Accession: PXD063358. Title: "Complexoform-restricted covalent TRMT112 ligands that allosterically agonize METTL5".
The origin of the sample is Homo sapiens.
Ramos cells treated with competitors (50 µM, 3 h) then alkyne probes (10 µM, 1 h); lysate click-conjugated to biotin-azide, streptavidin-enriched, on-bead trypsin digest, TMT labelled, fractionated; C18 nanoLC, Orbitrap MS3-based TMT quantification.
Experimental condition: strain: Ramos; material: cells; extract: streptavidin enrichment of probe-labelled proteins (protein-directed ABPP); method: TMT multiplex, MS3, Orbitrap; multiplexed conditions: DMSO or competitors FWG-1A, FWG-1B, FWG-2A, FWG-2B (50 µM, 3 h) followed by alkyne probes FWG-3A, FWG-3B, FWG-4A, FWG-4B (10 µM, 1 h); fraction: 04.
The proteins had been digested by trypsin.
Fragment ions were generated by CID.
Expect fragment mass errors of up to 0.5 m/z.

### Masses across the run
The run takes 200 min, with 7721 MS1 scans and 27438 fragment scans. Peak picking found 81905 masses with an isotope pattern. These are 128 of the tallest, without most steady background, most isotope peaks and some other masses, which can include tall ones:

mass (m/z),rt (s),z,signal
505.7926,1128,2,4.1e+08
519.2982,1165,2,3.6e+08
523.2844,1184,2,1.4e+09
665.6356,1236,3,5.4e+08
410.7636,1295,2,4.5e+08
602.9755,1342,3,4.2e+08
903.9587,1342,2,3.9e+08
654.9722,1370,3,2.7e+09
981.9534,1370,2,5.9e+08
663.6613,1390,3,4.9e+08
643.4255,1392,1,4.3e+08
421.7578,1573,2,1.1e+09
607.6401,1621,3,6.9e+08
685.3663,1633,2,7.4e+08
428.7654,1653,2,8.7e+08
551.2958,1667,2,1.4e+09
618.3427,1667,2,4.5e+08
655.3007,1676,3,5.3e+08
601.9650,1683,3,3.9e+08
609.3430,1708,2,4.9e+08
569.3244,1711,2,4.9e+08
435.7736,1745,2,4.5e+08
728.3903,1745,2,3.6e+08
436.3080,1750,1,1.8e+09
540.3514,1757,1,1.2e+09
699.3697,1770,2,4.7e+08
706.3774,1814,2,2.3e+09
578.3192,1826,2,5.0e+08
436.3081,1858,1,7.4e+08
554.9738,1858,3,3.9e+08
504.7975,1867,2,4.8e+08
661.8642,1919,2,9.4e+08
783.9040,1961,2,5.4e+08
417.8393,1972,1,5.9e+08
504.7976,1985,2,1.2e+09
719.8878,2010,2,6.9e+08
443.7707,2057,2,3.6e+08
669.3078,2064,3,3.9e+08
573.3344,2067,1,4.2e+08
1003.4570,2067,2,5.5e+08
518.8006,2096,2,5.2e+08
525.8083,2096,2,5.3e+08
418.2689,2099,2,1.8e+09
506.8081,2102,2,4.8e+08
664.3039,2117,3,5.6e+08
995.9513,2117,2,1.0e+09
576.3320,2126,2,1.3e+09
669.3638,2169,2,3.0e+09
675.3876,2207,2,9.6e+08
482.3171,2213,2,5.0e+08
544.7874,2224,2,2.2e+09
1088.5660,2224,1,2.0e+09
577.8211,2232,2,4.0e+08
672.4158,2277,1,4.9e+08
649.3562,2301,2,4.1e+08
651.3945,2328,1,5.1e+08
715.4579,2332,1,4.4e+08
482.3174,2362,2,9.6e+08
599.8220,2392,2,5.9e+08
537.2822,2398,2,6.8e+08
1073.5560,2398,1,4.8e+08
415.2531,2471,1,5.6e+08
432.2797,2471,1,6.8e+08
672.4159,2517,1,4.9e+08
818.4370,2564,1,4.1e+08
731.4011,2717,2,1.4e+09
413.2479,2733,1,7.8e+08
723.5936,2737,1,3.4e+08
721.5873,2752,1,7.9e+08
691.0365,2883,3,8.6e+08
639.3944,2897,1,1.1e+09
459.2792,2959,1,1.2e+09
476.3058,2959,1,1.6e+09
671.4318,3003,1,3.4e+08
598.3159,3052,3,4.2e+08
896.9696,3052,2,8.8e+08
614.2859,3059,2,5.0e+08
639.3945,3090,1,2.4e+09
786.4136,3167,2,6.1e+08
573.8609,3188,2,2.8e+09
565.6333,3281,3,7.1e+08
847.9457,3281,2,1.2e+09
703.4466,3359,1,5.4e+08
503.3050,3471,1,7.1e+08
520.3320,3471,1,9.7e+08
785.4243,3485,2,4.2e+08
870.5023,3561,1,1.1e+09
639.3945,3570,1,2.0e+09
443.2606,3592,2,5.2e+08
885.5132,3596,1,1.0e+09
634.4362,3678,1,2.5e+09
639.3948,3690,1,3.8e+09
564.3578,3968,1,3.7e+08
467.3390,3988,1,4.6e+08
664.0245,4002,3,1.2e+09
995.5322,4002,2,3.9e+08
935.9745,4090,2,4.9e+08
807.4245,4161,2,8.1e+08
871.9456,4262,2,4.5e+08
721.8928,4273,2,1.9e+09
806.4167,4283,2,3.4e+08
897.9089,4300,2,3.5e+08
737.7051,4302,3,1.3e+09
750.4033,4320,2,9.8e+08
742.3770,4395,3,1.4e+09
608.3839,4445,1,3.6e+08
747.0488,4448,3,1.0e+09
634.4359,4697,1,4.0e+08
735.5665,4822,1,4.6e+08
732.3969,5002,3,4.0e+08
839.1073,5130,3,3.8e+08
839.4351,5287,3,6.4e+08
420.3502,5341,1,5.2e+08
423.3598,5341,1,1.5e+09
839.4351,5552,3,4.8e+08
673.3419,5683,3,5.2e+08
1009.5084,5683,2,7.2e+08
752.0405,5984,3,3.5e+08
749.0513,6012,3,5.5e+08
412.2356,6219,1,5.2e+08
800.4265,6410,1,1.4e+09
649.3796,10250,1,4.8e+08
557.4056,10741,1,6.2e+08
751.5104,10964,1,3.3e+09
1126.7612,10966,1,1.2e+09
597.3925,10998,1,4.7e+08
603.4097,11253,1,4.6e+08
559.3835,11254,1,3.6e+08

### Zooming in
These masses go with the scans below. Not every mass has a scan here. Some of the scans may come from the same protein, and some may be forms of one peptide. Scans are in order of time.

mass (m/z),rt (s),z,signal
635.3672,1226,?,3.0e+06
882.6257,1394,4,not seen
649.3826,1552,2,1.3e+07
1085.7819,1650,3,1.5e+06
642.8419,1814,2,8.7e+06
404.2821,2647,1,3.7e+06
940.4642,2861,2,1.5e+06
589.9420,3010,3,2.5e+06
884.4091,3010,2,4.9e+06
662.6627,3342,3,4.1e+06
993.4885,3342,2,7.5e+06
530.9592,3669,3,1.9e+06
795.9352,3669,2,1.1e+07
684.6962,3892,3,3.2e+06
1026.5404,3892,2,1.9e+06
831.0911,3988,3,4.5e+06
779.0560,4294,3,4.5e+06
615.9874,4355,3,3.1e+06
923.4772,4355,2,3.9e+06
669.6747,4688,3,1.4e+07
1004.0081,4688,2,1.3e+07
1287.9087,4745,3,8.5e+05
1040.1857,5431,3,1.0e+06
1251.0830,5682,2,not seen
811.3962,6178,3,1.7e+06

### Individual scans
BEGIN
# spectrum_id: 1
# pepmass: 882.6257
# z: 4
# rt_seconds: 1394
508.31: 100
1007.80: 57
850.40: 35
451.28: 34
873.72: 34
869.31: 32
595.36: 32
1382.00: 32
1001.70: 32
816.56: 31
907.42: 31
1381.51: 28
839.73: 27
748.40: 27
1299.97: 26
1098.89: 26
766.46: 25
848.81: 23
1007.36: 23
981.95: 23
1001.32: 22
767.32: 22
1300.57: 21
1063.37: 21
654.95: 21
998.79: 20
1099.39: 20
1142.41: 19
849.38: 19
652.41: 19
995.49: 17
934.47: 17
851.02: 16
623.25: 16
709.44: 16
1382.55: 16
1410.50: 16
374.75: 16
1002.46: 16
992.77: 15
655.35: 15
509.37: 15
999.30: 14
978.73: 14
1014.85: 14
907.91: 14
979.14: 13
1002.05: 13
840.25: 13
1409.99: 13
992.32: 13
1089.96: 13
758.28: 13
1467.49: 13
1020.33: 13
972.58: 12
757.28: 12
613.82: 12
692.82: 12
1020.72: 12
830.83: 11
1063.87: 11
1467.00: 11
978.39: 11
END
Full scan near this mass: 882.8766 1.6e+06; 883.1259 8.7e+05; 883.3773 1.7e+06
Peak annotations: y(2) = 508.31, y(1) = 451.28, y(3) = 595.36, b(34)++ = 1382.00, y(6)-H2O = 748.40, b(33)++ = 1299.97, b(27)++ or y(23)++ = 1098.89, y(6) = 766.46, b(21)++ = 848.81, b(26)++ = 1063.37, b(25)++ = 998.79, b(28)++ or y(24)++ = 1142.41, y(4) = 652.41, b(24)++ = 934.47, b(16)++ or y(12)++ = 623.25, y(5) = 709.44, b(35)++ = 1410.50, y(2) M+1 = 509.37, b(20)-H2O++ = 758.28, b(37)++ = 1467.49, y(16)++ = 830.83
Suggested sequence: GGSGGSHGGGSGFGGESGGSYGGGEEASGSGGGYGGGSGK[+304.2071]
Probability correct: 0.90
Also possible: none close
Protein: Keratin, type I cytoskeletal 9 (KRT9, P35527) (or a close relative), a common contaminant

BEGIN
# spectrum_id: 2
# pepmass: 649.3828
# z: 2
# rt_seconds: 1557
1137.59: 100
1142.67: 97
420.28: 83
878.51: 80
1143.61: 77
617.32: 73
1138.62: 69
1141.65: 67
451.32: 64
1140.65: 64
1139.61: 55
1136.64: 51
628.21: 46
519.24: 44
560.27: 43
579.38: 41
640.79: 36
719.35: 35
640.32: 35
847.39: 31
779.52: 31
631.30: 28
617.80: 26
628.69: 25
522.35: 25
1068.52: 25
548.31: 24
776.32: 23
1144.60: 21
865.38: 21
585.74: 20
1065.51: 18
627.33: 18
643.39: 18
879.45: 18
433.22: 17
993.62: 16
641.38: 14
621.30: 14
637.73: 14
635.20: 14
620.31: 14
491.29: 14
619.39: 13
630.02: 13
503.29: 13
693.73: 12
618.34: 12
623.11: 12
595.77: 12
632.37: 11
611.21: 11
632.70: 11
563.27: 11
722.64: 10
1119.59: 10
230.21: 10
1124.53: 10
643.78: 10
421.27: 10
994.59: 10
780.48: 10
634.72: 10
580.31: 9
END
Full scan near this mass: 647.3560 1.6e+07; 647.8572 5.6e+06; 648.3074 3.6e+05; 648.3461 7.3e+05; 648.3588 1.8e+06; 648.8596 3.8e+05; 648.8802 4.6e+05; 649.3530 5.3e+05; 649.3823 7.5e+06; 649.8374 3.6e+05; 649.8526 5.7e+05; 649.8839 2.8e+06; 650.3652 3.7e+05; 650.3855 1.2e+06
Peak annotations: b(1) = 420.28, y(6) = 878.51, y(1) = 451.32, prec-H2O++ = 640.32, b(6) = 847.39, y(2) = 522.35, b(3) = 548.31, b(5) = 776.32, y(6) M+1 = 879.45, y(1)-H2O = 433.22, b(2) = 491.29, b(1) M+1 = 421.27
Suggested sequence: [+304.2071]-DAGDLAK[+304.2071]
Probability correct: 0.60
Also possible: [+304.2071]-AGDIDAK[+304.2071] (0.05)
Another sequence also explains some of the peaks.
Protein: Exosome RNA helicase MTR4 (MTREX, P42285), if the peptide is right

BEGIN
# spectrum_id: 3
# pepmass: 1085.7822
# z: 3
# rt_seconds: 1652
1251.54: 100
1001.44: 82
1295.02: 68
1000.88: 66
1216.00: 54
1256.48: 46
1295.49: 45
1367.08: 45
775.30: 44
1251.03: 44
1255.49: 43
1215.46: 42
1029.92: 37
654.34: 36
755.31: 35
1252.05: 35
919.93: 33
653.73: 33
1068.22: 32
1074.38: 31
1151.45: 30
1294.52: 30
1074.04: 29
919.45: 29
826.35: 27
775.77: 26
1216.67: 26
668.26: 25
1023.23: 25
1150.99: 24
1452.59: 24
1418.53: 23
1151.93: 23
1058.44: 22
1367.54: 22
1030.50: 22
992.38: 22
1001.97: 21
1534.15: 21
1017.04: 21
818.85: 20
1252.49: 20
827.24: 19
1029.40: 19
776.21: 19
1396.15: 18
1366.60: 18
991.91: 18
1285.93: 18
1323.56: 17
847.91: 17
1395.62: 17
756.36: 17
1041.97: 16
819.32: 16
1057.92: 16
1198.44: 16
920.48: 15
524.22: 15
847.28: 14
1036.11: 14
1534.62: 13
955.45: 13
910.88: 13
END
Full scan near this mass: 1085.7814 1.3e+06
Peak annotations: b(28)++ = 1295.02, b(21)++ = 1000.88, b(26)++ = 1216.00, b(16)++ = 775.30, b(27)++ = 1251.03, y(16) = 1255.49, b(22)++ = 1029.92, y(10) = 755.31, b(13)++ = 653.73, b(25)++ = 1151.45, b(20)++ = 919.45, y(11) = 826.35, y(9) = 668.26, b(33)++ = 1452.59, y(17) = 1418.53, b(23)++ = 1058.44, b(17)++ = 818.85, b(30)++ or y(34)-H2O++ = 1366.60, b(21)-H2O++ = 991.91, y(10) M+1 = 756.36, y(15) = 1198.44, y(7) = 524.22, b(18)++ = 847.28, y(12) = 955.45
Suggested sequence: [+304.2071]-GGSGGSHGGGSGFGGESGGSYGGGEEASGSGGGYGGG
Probability correct: 0.90
Also possible: none close
Protein: Keratin, type I cytoskeletal 9 (KRT9, P35527) (or a close relative), a common contaminant

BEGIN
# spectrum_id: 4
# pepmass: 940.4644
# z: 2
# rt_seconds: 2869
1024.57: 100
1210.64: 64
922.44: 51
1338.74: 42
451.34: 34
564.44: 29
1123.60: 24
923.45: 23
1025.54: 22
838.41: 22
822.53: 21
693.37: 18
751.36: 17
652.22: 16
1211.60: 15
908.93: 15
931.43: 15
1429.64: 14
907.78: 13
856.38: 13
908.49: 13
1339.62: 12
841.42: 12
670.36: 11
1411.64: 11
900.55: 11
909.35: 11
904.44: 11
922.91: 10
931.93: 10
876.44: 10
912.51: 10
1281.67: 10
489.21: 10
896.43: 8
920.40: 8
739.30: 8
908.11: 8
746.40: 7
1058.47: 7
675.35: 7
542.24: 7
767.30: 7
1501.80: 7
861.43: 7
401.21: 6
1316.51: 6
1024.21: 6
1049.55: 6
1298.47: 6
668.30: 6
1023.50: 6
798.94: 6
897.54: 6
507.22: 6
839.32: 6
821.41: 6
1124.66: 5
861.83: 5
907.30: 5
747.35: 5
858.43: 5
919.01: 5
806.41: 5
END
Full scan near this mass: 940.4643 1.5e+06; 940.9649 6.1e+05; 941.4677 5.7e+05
Peak annotations: y(6) = 1024.57, y(8) = 1210.64, y(10) = 1338.74, y(1) = 451.34, y(2) = 564.44, y(7) = 1123.60, y(6) M+1 = 1025.54, b(9)-H2O = 838.41, y(4) = 822.53, y(3) = 693.37, y(11)++ = 751.36, b(7)-H2O = 652.22, y(8) M+1 = 1211.60, prec-H2O++ = 931.43, b(14) = 1429.64, b(9) = 856.38, y(10) M+1 = 1339.62, b(7) = 670.36, b(14)-H2O = 1411.64, y(9) = 1281.67, b(8)-H2O = 739.30, b(11) = 1058.47, b(5) = 542.24, y(11) = 1501.80, b(13) = 1316.51, b(13)-H2O = 1298.47, b(9)-H2O M+1 = 839.32, y(7) M+1 = 1124.66, y(13)-H2O++ = 806.41
Suggested sequence: YSGAYGASVSDEELK[+304.2071]
Probability correct: 0.99
Also possible: none close
Protein: MICOS complex subunit MIC19 (CHCHD3, Q9NX63)

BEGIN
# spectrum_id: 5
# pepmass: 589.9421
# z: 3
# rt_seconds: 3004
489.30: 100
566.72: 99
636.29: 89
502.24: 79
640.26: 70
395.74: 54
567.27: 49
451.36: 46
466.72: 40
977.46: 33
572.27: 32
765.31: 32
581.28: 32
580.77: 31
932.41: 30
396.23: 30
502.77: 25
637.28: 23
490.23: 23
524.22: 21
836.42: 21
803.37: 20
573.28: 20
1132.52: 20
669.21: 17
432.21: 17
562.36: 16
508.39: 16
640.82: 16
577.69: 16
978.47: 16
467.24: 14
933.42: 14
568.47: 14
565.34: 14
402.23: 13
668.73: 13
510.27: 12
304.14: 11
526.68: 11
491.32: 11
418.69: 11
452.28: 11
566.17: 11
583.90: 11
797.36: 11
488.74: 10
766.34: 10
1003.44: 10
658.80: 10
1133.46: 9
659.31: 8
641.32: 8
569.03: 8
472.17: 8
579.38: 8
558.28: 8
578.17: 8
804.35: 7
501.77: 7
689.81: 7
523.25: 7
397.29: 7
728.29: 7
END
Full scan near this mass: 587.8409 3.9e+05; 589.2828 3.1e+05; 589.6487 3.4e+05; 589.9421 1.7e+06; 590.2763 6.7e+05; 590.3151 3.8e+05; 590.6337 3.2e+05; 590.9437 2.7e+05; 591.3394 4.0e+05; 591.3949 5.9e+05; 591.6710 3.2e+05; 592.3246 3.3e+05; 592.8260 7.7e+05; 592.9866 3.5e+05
Peak annotations: y(4) = 489.30, b(7)++ = 566.72, y(5) = 636.29, b(6)++ = 502.24, b(8)++ or b(3) = 640.26, b(5)++ = 466.72, y(6) = 765.31, b(5) = 932.41, y(5) M+1 = 637.28, y(4) M+1 = 490.23, y(7) = 836.42, b(4) = 803.37, b(7) = 1132.52, y(3) = 432.21, b(5) M+1 = 933.42, b(9)++ = 668.73, y(2) = 304.14, y(7)++ = 418.69, prec-H2O+++ = 583.90, b(11)++ = 797.36, y(6) M+1 = 766.34, b(6) = 1003.44, b(7) M+1 = 1133.46, y(4)-NH3 = 472.17, b(4) M+1 = 804.35
Suggested sequence: [+304.2071]-DGYYEAEFGQER
Probability correct: 0.99
Also possible: none close
Protein: Proto-oncogene c-Rel (REL, Q04864)

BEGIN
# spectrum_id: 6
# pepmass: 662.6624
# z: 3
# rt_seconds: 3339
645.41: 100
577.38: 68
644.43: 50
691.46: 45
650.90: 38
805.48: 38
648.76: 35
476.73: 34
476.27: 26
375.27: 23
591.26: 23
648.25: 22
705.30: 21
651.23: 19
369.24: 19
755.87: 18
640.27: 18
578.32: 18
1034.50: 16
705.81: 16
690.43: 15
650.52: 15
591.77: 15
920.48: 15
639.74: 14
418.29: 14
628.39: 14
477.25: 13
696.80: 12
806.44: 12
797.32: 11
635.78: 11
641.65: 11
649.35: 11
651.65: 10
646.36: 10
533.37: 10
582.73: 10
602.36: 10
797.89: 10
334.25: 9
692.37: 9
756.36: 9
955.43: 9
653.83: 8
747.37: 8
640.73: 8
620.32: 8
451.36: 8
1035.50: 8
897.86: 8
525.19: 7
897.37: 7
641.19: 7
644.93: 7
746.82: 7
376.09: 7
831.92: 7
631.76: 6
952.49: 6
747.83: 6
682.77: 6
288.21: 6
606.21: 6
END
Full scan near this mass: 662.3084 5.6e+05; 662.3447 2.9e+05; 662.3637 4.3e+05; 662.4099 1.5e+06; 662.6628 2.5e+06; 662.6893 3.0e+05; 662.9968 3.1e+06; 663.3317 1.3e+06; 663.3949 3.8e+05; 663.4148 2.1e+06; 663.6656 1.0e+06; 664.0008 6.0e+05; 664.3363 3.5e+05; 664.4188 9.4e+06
Peak annotations: y(5) = 577.38, b(4) = 691.46, y(7) or b(5) = 805.48, b(6)++ = 476.73, y(4) = 476.27, y(3) = 375.27, y(10)++ or b(8)++ = 591.26, y(11)++ = 648.25, b(10)++ = 705.30, b(11)++ = 755.87, y(5) M+1 = 578.32, y(9) = 1034.50, y(6) = 690.43, y(8) = 920.48, b(1) = 418.29, b(2) = 533.37, b(3)-H2O = 602.36, b(4) M+1 = 692.37, b(3) = 620.32, y(9) M+1 = 1035.50, b(14)-H2O++ = 897.37, b(11)-H2O++ = 746.82, y(3) M+1 = 376.09, b(6) = 952.49, y(2) = 288.21
Suggested sequence: [+304.2071]-IDSANM[+15.9949]NDDITTSLR
Probability correct: 0.99
Also possible: none close
Protein: Exosome complex exonuclease RRP44 (DIS3, Q9Y2L1)

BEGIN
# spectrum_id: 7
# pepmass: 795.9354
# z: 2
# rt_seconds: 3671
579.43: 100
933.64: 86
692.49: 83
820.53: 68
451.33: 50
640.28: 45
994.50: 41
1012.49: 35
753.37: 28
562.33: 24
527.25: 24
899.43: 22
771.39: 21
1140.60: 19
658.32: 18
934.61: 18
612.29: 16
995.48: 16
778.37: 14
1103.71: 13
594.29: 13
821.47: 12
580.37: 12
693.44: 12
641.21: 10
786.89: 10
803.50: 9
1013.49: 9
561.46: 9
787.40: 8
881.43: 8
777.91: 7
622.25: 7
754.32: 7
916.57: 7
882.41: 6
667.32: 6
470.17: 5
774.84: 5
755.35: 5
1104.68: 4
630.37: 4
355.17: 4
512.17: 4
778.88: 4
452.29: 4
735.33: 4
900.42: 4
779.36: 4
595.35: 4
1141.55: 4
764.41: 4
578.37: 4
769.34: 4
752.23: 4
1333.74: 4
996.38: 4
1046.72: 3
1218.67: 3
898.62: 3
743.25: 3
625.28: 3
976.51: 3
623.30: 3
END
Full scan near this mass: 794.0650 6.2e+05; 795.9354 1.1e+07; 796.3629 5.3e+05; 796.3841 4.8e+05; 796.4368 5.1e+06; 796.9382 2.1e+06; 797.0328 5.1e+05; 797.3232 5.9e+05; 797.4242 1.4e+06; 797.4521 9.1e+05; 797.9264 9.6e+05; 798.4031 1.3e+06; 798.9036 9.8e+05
Peak annotations: y(2) = 579.43, y(5) = 933.64, y(3) = 692.49, y(4) = 820.53, y(1) = 451.33, b(6)-H2O = 640.28, b(9)-H2O = 994.50, b(9) = 1012.49, b(7)-H2O = 753.37, y(2)-NH3 = 562.33, b(5)-H2O = 527.25, b(8) = 899.43, b(7) = 771.39, b(10) = 1140.60, b(6) = 658.32, y(5) M+1 = 934.61, y(7) = 1103.71, y(4) M+1 = 821.47, y(2) M+1 = 580.37, y(3) M+1 = 693.44, b(6)-H2O M+1 = 641.21, prec-H2O++ = 786.89, y(4)-NH3 = 803.50, b(9) M+1 = 1013.49, y(2)-H2O = 561.46, b(8)-H2O = 881.43, y(5)-NH3 = 916.57, b(4)-H2O = 470.17, y(7) M+1 = 1104.68, a(6) = 630.37, b(3)-H2O = 355.17, y(1) M+1 = 452.29, b(8) M+1 = 900.42, b(10) M+1 = 1141.55, y(9) = 1333.74, y(6) = 1046.72, y(8) = 1218.67
Suggested sequence: EQDDGILQIQK[+304.2071]
Probability correct: 0.99
Also possible: none close
Protein: Myotubularin-related protein 12 (MTMR12, Q9C0I1)

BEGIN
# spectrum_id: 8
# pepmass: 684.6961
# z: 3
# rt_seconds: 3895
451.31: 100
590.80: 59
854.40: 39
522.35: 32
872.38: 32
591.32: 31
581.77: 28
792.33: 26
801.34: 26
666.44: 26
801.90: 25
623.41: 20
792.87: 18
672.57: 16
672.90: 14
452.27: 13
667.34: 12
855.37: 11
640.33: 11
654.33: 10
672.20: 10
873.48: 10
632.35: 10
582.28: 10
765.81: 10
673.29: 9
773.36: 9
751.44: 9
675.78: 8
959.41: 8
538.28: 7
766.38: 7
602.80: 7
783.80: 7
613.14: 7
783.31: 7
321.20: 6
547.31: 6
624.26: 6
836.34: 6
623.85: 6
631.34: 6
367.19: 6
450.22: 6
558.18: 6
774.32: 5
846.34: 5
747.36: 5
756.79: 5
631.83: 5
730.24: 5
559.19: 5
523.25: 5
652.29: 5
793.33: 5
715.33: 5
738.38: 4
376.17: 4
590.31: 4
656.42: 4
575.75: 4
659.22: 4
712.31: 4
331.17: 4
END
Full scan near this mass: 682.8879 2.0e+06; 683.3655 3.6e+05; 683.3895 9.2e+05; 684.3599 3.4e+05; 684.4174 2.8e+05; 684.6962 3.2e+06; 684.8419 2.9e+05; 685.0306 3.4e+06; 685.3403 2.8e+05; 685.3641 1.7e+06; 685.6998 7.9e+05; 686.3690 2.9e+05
Peak annotations: y(1) = 451.31, y(8)++ = 590.80, b(8)-H2O = 854.40, y(2) = 522.35, b(8) = 872.38, y(8)-H2O++ = 581.77, b(15)-H2O++ = 792.33, b(15)++ = 801.34, y(3) = 623.41, y(1) M+1 = 452.27, b(8)-H2O M+1 = 855.37, y(9)++ = 640.33, b(6)-H2O = 654.33, b(6) = 672.20, b(8) M+1 = 873.48, b(14)++ = 765.81, b(7) = 773.36, y(4) = 751.44, b(9) = 959.41, y(7)++ = 547.31, b(7) M+1 = 774.32, y(2) M+1 = 523.25, b(13)++ = 715.33
Suggested sequence: DIQDSLTVSNEVQTAK[+304.2071]
Probability correct: 0.99
Also possible: none close
Protein: F-actin-capping protein subunit alpha-2 (CAPZA2, P47755)

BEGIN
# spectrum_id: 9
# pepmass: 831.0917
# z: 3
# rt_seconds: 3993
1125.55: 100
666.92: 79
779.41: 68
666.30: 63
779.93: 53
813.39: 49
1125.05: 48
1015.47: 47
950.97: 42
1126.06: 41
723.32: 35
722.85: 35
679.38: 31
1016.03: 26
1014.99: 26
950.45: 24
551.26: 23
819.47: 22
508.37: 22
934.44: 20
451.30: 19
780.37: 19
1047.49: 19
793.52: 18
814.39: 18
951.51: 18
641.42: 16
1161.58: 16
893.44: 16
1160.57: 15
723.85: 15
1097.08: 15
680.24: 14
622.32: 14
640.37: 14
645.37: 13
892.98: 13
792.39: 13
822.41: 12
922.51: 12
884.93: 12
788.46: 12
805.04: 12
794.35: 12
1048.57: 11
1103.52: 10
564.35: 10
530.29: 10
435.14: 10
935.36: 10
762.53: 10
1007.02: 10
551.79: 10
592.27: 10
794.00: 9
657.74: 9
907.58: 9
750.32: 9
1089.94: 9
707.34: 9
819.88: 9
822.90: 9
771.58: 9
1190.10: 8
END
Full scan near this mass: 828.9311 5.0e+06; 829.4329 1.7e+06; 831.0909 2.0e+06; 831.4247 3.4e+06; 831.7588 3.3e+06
Peak annotations: y(18)++ = 1125.55, y(12)++ = 779.41, y(10)++ = 666.30, y(16)++ = 1015.47, y(15)++ = 950.97, y(11)++ = 723.32, y(4) = 679.38, y(8)++ = 551.26, y(2) = 508.37, b(8) = 934.44, y(1) = 451.30, b(9) = 1047.49, b(10) = 1160.57, y(4) M+1 = 680.24, y(3) or b(11)-H2O++ = 622.32, y(14)++ = 892.98, y(5) = 792.39, b(9) M+1 = 1048.57, b(8) M+1 = 935.36, b(5) = 592.27, y(6) = 907.58, b(6) = 707.34
Suggested sequence: IEGYEDQVLITEHGDLGNGK[+304.2071]
Probability correct: 0.99
Also possible: none close
Protein: F-actin-capping protein subunit alpha-2 (CAPZA2, P47755)

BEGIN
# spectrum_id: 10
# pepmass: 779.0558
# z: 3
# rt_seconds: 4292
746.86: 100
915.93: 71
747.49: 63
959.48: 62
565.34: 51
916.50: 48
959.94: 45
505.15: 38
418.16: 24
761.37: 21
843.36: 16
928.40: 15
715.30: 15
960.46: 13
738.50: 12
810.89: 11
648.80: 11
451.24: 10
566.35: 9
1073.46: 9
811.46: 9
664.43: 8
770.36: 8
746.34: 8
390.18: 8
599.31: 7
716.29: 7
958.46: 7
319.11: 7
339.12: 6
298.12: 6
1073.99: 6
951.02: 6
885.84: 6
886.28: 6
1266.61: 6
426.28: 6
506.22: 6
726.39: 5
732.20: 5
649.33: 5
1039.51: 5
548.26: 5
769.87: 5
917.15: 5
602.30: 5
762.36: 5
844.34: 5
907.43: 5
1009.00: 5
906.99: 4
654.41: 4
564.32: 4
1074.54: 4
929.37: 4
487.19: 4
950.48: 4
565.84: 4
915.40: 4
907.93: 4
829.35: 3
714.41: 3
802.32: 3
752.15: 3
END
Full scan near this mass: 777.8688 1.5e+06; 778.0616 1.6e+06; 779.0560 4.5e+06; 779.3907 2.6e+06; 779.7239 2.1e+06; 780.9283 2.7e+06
Peak annotations: y(10)++ = 746.86, y(13)++ = 915.93, y(14)++ = 959.48, y(2) = 565.34, b(4) = 505.15, b(3) = 418.16, b(7) = 843.36, b(6) = 715.30, y(11)++ = 810.89, y(8)++ = 648.80, y(1) = 451.24, y(16)++ = 1073.46, y(3) = 664.43, a(3) = 390.18, b(6) M+1 = 716.29, b(2) = 319.11, b(15)++ = 885.84, b(4) M+1 = 506.22, b(9) = 1039.51, y(2)-NH3 = 548.26, b(5) = 602.30, b(7) M+1 = 844.34, y(15)++ = 1009.00, b(4)-H2O = 487.19
Suggested sequence: [+42.0106]-M[+15.9949]EVSPLQPVNENM[+15.9949]QVNK[+304.2071]
Probability correct: 0.99
Also possible: none close
Protein: DNA topoisomerase 2-alpha (TOP2A, P11388)

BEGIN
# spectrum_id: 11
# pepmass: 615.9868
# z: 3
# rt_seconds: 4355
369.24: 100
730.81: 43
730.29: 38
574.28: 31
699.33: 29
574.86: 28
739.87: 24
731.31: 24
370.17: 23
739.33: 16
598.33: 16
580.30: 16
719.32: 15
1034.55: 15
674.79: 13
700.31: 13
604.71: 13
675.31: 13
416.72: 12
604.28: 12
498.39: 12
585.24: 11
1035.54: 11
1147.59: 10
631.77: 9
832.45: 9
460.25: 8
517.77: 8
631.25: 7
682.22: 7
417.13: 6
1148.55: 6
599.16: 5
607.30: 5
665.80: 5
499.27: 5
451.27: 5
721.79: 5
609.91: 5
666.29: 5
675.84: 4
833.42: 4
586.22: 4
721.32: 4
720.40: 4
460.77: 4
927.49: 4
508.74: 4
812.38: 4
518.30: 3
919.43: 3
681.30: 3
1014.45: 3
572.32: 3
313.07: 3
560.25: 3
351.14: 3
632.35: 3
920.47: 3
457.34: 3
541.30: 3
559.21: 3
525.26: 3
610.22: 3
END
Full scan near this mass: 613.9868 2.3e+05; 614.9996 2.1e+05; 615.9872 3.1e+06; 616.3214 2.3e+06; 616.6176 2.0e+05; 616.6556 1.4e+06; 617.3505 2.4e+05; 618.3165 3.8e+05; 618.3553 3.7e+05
Peak annotations: y(3) = 369.24, b(11)-H2O++ = 730.81, b(8)++ = 574.28, y(6) = 699.33, y(3) M+1 = 370.17, b(11)++ = 739.33, b(4) = 719.32, b(7) = 1034.55, b(10)++ = 674.79, y(6) M+1 = 700.31, b(5)++ = 416.72, b(3) = 604.28, y(4) = 498.39, y(5) = 585.24, b(7) M+1 = 1035.54, b(8) = 1147.59, b(9)++ = 631.77, b(5) = 832.45, b(6)++ = 460.25, b(7)++ = 517.77, b(8) M+1 = 1148.55, b(10)-H2O++ = 665.80, y(4) M+1 = 499.27, b(5) M+1 = 833.42, y(5) M+1 = 586.22, b(4) M+1 = 720.40, y(8) = 927.49, b(7)-H2O++ = 508.74, y(7) = 812.38, b(6) = 919.43, y(6)-H2O = 681.30, y(9) = 1014.45
Suggested sequence: [+304.2071]-DALDLSDINSEPPR
Probability correct: 0.99
Also possible: none close
Protein: Membrane-associated tyrosine- and threonine-specific cdc2-inhibitory kinase (PKMYT1, Q99640)

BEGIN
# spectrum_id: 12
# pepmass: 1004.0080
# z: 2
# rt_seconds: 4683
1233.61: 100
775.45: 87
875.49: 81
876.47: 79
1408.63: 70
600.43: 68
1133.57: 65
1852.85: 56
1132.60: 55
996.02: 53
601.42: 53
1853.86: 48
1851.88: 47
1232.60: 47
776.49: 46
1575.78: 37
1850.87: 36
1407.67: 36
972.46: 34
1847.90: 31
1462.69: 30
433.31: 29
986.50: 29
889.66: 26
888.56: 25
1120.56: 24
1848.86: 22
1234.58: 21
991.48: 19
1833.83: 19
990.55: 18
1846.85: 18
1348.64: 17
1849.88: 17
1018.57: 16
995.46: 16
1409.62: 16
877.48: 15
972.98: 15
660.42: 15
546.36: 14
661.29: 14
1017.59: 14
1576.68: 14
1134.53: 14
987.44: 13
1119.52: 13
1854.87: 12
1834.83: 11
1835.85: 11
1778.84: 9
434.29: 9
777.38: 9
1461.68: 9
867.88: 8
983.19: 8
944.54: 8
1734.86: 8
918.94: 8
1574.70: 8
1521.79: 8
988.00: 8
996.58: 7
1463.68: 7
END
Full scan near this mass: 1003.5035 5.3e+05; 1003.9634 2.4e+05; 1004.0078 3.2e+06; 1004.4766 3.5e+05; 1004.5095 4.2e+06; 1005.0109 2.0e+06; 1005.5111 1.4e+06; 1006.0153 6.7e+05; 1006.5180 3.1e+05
Peak annotations: b(4) = 775.45, y(7) = 875.49, y(5) = 600.43, b(7) = 1132.60, y(10) = 1232.60, b(4) M+1 = 776.49, b(9) = 1407.67, b(1) = 433.31, b(5) = 888.56, y(8) = 990.55, b(3) = 660.42, b(2) = 546.36, b(6) = 1017.59, y(9) = 1119.52, b(1) M+1 = 434.29, y(12) = 1461.68, y(13) = 1574.70
Suggested sequence: [+304.2071]-QLNDIEDC[+57.0215]DLNVVR
Probability correct: 0.99
Also possible: none close
Protein: Proto-oncogene c-Rel (REL, Q04864)

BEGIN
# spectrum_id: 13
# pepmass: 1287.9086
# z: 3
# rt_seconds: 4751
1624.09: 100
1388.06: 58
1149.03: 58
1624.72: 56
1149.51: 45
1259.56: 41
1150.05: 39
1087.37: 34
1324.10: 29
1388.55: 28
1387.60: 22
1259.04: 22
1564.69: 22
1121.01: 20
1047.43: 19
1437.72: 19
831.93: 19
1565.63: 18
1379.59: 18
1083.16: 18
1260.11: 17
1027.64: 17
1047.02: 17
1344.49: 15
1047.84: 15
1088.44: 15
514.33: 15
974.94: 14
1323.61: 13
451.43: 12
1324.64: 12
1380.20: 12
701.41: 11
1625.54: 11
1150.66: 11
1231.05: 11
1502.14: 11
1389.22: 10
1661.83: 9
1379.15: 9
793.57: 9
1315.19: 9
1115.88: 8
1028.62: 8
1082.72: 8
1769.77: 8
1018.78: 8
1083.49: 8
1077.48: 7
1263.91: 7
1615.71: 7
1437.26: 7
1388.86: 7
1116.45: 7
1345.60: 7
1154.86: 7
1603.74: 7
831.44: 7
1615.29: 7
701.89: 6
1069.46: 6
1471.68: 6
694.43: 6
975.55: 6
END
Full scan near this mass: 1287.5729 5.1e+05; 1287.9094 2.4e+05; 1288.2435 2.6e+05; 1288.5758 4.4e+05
Peak annotations: y(24)++ = 1388.06, y(20)++ = 1149.03, y(22)++ = 1259.56, y(23)++ = 1324.10, y(12) = 1564.69, y(19)++ = 1121.01, y(18)++ = 1047.43, y(7) = 1027.64, b(27)-H2O++ = 1344.49, y(7)++ = 514.33, y(16)++ = 974.94, y(1) = 451.43, y(11)++ or a(8) = 701.41, b(24)++ or y(21)++ = 1231.05, y(26)++ = 1502.14, y(13) = 1661.83, y(5) = 793.57, y(7) M+1 = 1028.62, b(17) = 1769.77, y(17)++ = 1018.78, y(28)+++ = 1077.48, y(28)++ = 1615.71, y(25)++ = 1437.26, y(13)++ = 831.44, y(4) = 694.43
Suggested sequence: QGSGSSQPMEVQEGYGFGSGDDPYSSAEPHVSGVK[+304.2071]
Probability correct: 0.90
Also possible: none close
Protein: Transcription intermediary factor 1-beta (TRIM28, Q13263)

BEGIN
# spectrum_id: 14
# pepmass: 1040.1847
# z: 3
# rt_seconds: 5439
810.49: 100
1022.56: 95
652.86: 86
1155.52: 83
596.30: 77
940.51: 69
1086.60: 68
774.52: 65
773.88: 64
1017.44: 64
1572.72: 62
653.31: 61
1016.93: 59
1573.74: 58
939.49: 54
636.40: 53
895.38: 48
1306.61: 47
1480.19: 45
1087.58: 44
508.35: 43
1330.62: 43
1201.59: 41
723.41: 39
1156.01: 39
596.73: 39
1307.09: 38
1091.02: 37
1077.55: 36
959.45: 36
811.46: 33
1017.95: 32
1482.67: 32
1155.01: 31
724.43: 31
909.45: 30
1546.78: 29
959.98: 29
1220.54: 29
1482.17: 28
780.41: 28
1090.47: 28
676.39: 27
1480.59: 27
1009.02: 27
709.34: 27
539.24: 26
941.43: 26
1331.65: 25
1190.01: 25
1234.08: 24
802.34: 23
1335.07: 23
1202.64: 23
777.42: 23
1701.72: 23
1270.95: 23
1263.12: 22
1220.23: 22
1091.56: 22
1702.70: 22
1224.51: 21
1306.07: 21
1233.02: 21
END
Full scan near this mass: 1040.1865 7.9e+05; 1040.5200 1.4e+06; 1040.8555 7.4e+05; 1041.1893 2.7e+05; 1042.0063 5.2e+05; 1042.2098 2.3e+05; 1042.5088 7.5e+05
Peak annotations: y(6) = 810.49, b(8)++ = 652.86, b(17)++ = 1155.52, b(7)++ = 596.30, b(5) = 940.51, y(8) = 1086.60, b(10)++ = 773.88, b(15)++ = 1017.44, y(13) = 1572.72, y(13) M+1 = 1573.74, y(7) = 939.49, y(4) = 636.40, b(13)++ = 895.38, b(21)++ = 1306.61, y(8) M+1 = 1087.58, y(2) = 508.35, y(10) = 1330.62, y(9) = 1201.59, y(5) = 723.41, b(16)++ = 1091.02, b(6) = 1077.55, b(14)++ = 959.45, y(6) M+1 = 811.46, b(10) = 1546.78, b(3) = 676.39, b(9)++ = 709.34, b(6)++ = 539.24, b(5) M+1 = 941.43, y(10) M+1 = 1331.65, b(18)-NH3++ or b(18)-H2O++ = 1190.01, b(11)++ = 802.34, b(22)++ = 1335.07, y(9) M+1 = 1202.64, b(4) = 777.42, y(14) = 1701.72, b(20)++ = 1270.95, y(14) M+1 = 1702.70, b(19)-H2O++ = 1233.02
Suggested sequence: [+304.2071]-EIETYHNLLEGGQEDFESSGAGK[+304.2071]
Probability correct: 0.99
Also possible: none close
Protein: Keratin, type I cytoskeletal 9 (KRT9, P35527) (or a close relative), a common contaminant

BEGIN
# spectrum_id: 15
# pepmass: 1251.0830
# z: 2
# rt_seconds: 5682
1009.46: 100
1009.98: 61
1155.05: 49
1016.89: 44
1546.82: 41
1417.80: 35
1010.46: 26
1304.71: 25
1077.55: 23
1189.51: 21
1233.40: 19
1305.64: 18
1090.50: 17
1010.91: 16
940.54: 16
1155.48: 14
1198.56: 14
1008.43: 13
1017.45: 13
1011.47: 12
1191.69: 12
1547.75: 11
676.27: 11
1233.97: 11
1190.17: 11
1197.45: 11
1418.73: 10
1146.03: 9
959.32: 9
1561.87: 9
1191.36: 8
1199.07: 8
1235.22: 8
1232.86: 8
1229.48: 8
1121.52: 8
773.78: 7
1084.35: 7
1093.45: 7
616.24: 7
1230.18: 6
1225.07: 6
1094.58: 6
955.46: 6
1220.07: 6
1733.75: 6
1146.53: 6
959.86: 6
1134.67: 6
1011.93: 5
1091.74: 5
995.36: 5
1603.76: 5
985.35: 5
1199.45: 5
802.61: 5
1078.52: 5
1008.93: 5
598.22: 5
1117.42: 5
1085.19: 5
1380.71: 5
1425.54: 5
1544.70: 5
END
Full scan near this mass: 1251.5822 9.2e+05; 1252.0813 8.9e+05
Compared with scan 14, this peptide measures about 617.38 Da lighter. Recurring here: scan 14's b(3), b(5), b(6), b(10) and b(17)++. Shifted by that mass: scan 14's y(13) to 955.46 (y(9) here), y(14) to 1084.35 (y(10) here).
Peak annotations: b(17)++ = 1155.05, b(15)++ = 1016.89, b(10) = 1546.82, b(9) = 1417.80, b(8) = 1304.71, b(6) = 1077.55, b(8) M+1 = 1305.64, b(5) = 940.54, b(18)++ = 1198.56, b(7) = 1191.69, b(10) M+1 = 1547.75, b(3) = 676.27, y(11) = 1197.45, b(9) M+1 = 1418.73, y(14) = 1561.87, y(10) = 1084.35, y(9) = 955.46, b(11) = 1603.76, b(6) M+1 = 1078.52, y(10) M+1 = 1085.19, y(14)-NH3 = 1544.70
Suggested sequence: [+304.2071]-EIETYHNLLEGGQEDFESS
Probability correct: 0.99
Also possible: none close
Protein: Keratin, type I cytoskeletal 9 (KRT9, P35527) (or a close relative), a common contaminant

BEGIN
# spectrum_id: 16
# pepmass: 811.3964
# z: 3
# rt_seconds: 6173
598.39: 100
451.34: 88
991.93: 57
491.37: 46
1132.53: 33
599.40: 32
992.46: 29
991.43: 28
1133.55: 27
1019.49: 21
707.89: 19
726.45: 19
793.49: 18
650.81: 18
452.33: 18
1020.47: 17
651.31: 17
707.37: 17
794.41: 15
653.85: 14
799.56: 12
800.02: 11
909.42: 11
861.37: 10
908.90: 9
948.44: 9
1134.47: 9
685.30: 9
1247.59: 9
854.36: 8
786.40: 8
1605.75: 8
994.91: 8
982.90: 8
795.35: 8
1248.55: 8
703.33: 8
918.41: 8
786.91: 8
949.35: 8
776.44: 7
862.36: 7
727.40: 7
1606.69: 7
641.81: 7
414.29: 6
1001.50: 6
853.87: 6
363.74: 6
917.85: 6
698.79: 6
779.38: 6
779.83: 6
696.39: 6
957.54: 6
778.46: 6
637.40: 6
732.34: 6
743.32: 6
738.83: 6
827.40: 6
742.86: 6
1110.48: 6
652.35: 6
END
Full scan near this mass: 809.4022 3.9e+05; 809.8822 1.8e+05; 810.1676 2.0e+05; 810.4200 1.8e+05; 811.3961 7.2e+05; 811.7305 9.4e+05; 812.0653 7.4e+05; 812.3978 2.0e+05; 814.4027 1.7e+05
Peak annotations: y(2) = 598.39, y(1) = 451.34, b(18)++ = 991.93, b(11) = 1132.53, y(2) M+1 = 599.40, b(11) M+1 = 1133.55, b(10) = 1019.49, y(3) = 726.45, y(8)++ = 650.81, y(1) M+1 = 452.33, b(10) M+1 = 1020.47, y(9)++ = 707.37, b(8) = 861.37, y(13)++ or b(17)-H2O++ = 908.90, b(9) = 948.44, b(12) = 1247.59, b(16)++ = 854.36, y(11)++ = 786.40, b(15) = 1605.75, y(15)++ = 994.91, b(18)-H2O++ or b(18)-NH3++ = 982.90, b(12) M+1 = 1248.55, b(8) M+1 = 862.36, y(3) M+1 = 727.40, b(15) M+1 = 1606.69, y(4)++ = 414.29, b(10)-H2O = 1001.50, y(3)++ = 363.74, b(17)++ = 917.85, b(7) = 732.34, b(14)++ = 738.83, y(4) = 827.40, y(10)++ = 742.86
Suggested sequence: IAFLGDDESALDNDETQFK[+304.2071]
Probability correct: 0.99
Also possible: none close
Protein: Myotubularin-related protein 12 (MTMR12, Q9C0I1)

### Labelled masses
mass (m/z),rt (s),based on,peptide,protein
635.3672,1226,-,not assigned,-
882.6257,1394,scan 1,GGSGGSHGGGSGFGGESGGSYGGGEEASGSGGGYGGGSGK[+304.2071],"KRT9 (or a close relative), a contaminant"
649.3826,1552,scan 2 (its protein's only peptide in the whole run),[+304.2071]-DAGDLAK[+304.2071] (uncertain),"MTREX, if the peptide is right (rests on one peptide)"
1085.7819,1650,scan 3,[+304.2071]-GGSGGSHGGGSGFGGESGGSYGGGEEASGSGGGYGGG,"KRT9 (or a close relative), a contaminant"
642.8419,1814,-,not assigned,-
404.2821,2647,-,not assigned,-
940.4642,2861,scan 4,YSGAYGASVSDEELK[+304.2071],CHCHD3
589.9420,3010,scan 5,[+304.2071]-DGYYEAEFGQER,REL
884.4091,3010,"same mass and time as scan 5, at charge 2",[+304.2071]-DGYYEAEFGQER,REL
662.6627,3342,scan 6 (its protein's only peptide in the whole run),[+304.2071]-IDSANM[+15.9949]NDDITTSLR,DIS3 (rests on one peptide)
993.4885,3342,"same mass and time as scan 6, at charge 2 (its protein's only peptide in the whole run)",[+304.2071]-IDSANM[+15.9949]NDDITTSLR,DIS3 (rests on one peptide)
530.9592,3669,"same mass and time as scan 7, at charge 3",EQDDGILQIQK[+304.2071],MTMR12
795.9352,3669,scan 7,EQDDGILQIQK[+304.2071],MTMR12
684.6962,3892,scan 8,DIQDSLTVSNEVQTAK[+304.2071],CAPZA2
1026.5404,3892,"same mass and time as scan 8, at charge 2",DIQDSLTVSNEVQTAK[+304.2071],CAPZA2
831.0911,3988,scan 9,IEGYEDQVLITEHGDLGNGK[+304.2071],CAPZA2
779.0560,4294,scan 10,[+42.0106]-M[+15.9949]EVSPLQPVNENM[+15.9949]QVNK[+304.2071],TOP2A
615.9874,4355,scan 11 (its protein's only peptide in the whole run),[+304.2071]-DALDLSDINSEPPR,PKMYT1 (rests on one peptide)
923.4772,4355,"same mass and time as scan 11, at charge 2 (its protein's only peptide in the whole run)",[+304.2071]-DALDLSDINSEPPR,PKMYT1 (rests on one peptide)
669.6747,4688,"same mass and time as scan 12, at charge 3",[+304.2071]-QLNDIEDC[+57.0215]DLNVVR,REL
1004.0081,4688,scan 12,[+304.2071]-QLNDIEDC[+57.0215]DLNVVR,REL
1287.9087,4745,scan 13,QGSGSSQPMEVQEGYGFGSGDDPYSSAEPHVSGVK[+304.2071],TRIM28
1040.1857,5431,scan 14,[+304.2071]-EIETYHNLLEGGQEDFESSGAGK[+304.2071],"KRT9 (or a close relative), a contaminant"
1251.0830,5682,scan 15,[+304.2071]-EIETYHNLLEGGQEDFESS,"KRT9 (or a close relative), a contaminant"
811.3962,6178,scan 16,IAFLGDDESALDNDETQFK[+304.2071],MTMR12

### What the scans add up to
- Scans 1, 3, 14 and 15: 4 peptides of Keratin, type I cytoskeletal 9 (KRT9, P35527), a common contaminant. These scans cover residues 450-472 and 580-619 of its 623 residues.
- Scans 5 and 12: 2 peptides of Proto-oncogene c-Rel (REL, Q04864). These scans cover residues 86-97 and 136-149 of its 619 residues.
- Scans 7 and 16: 2 peptides of Myotubularin-related protein 12 (MTMR12, Q9C0I1). These scans cover residues 82-100 and 284-294 of its 747 residues.
- Scans 8 and 9: 2 peptides of F-actin-capping protein subunit alpha-2 (CAPZA2, P47755). These scans cover residues 67-86 and 211-226 of its 286 residues.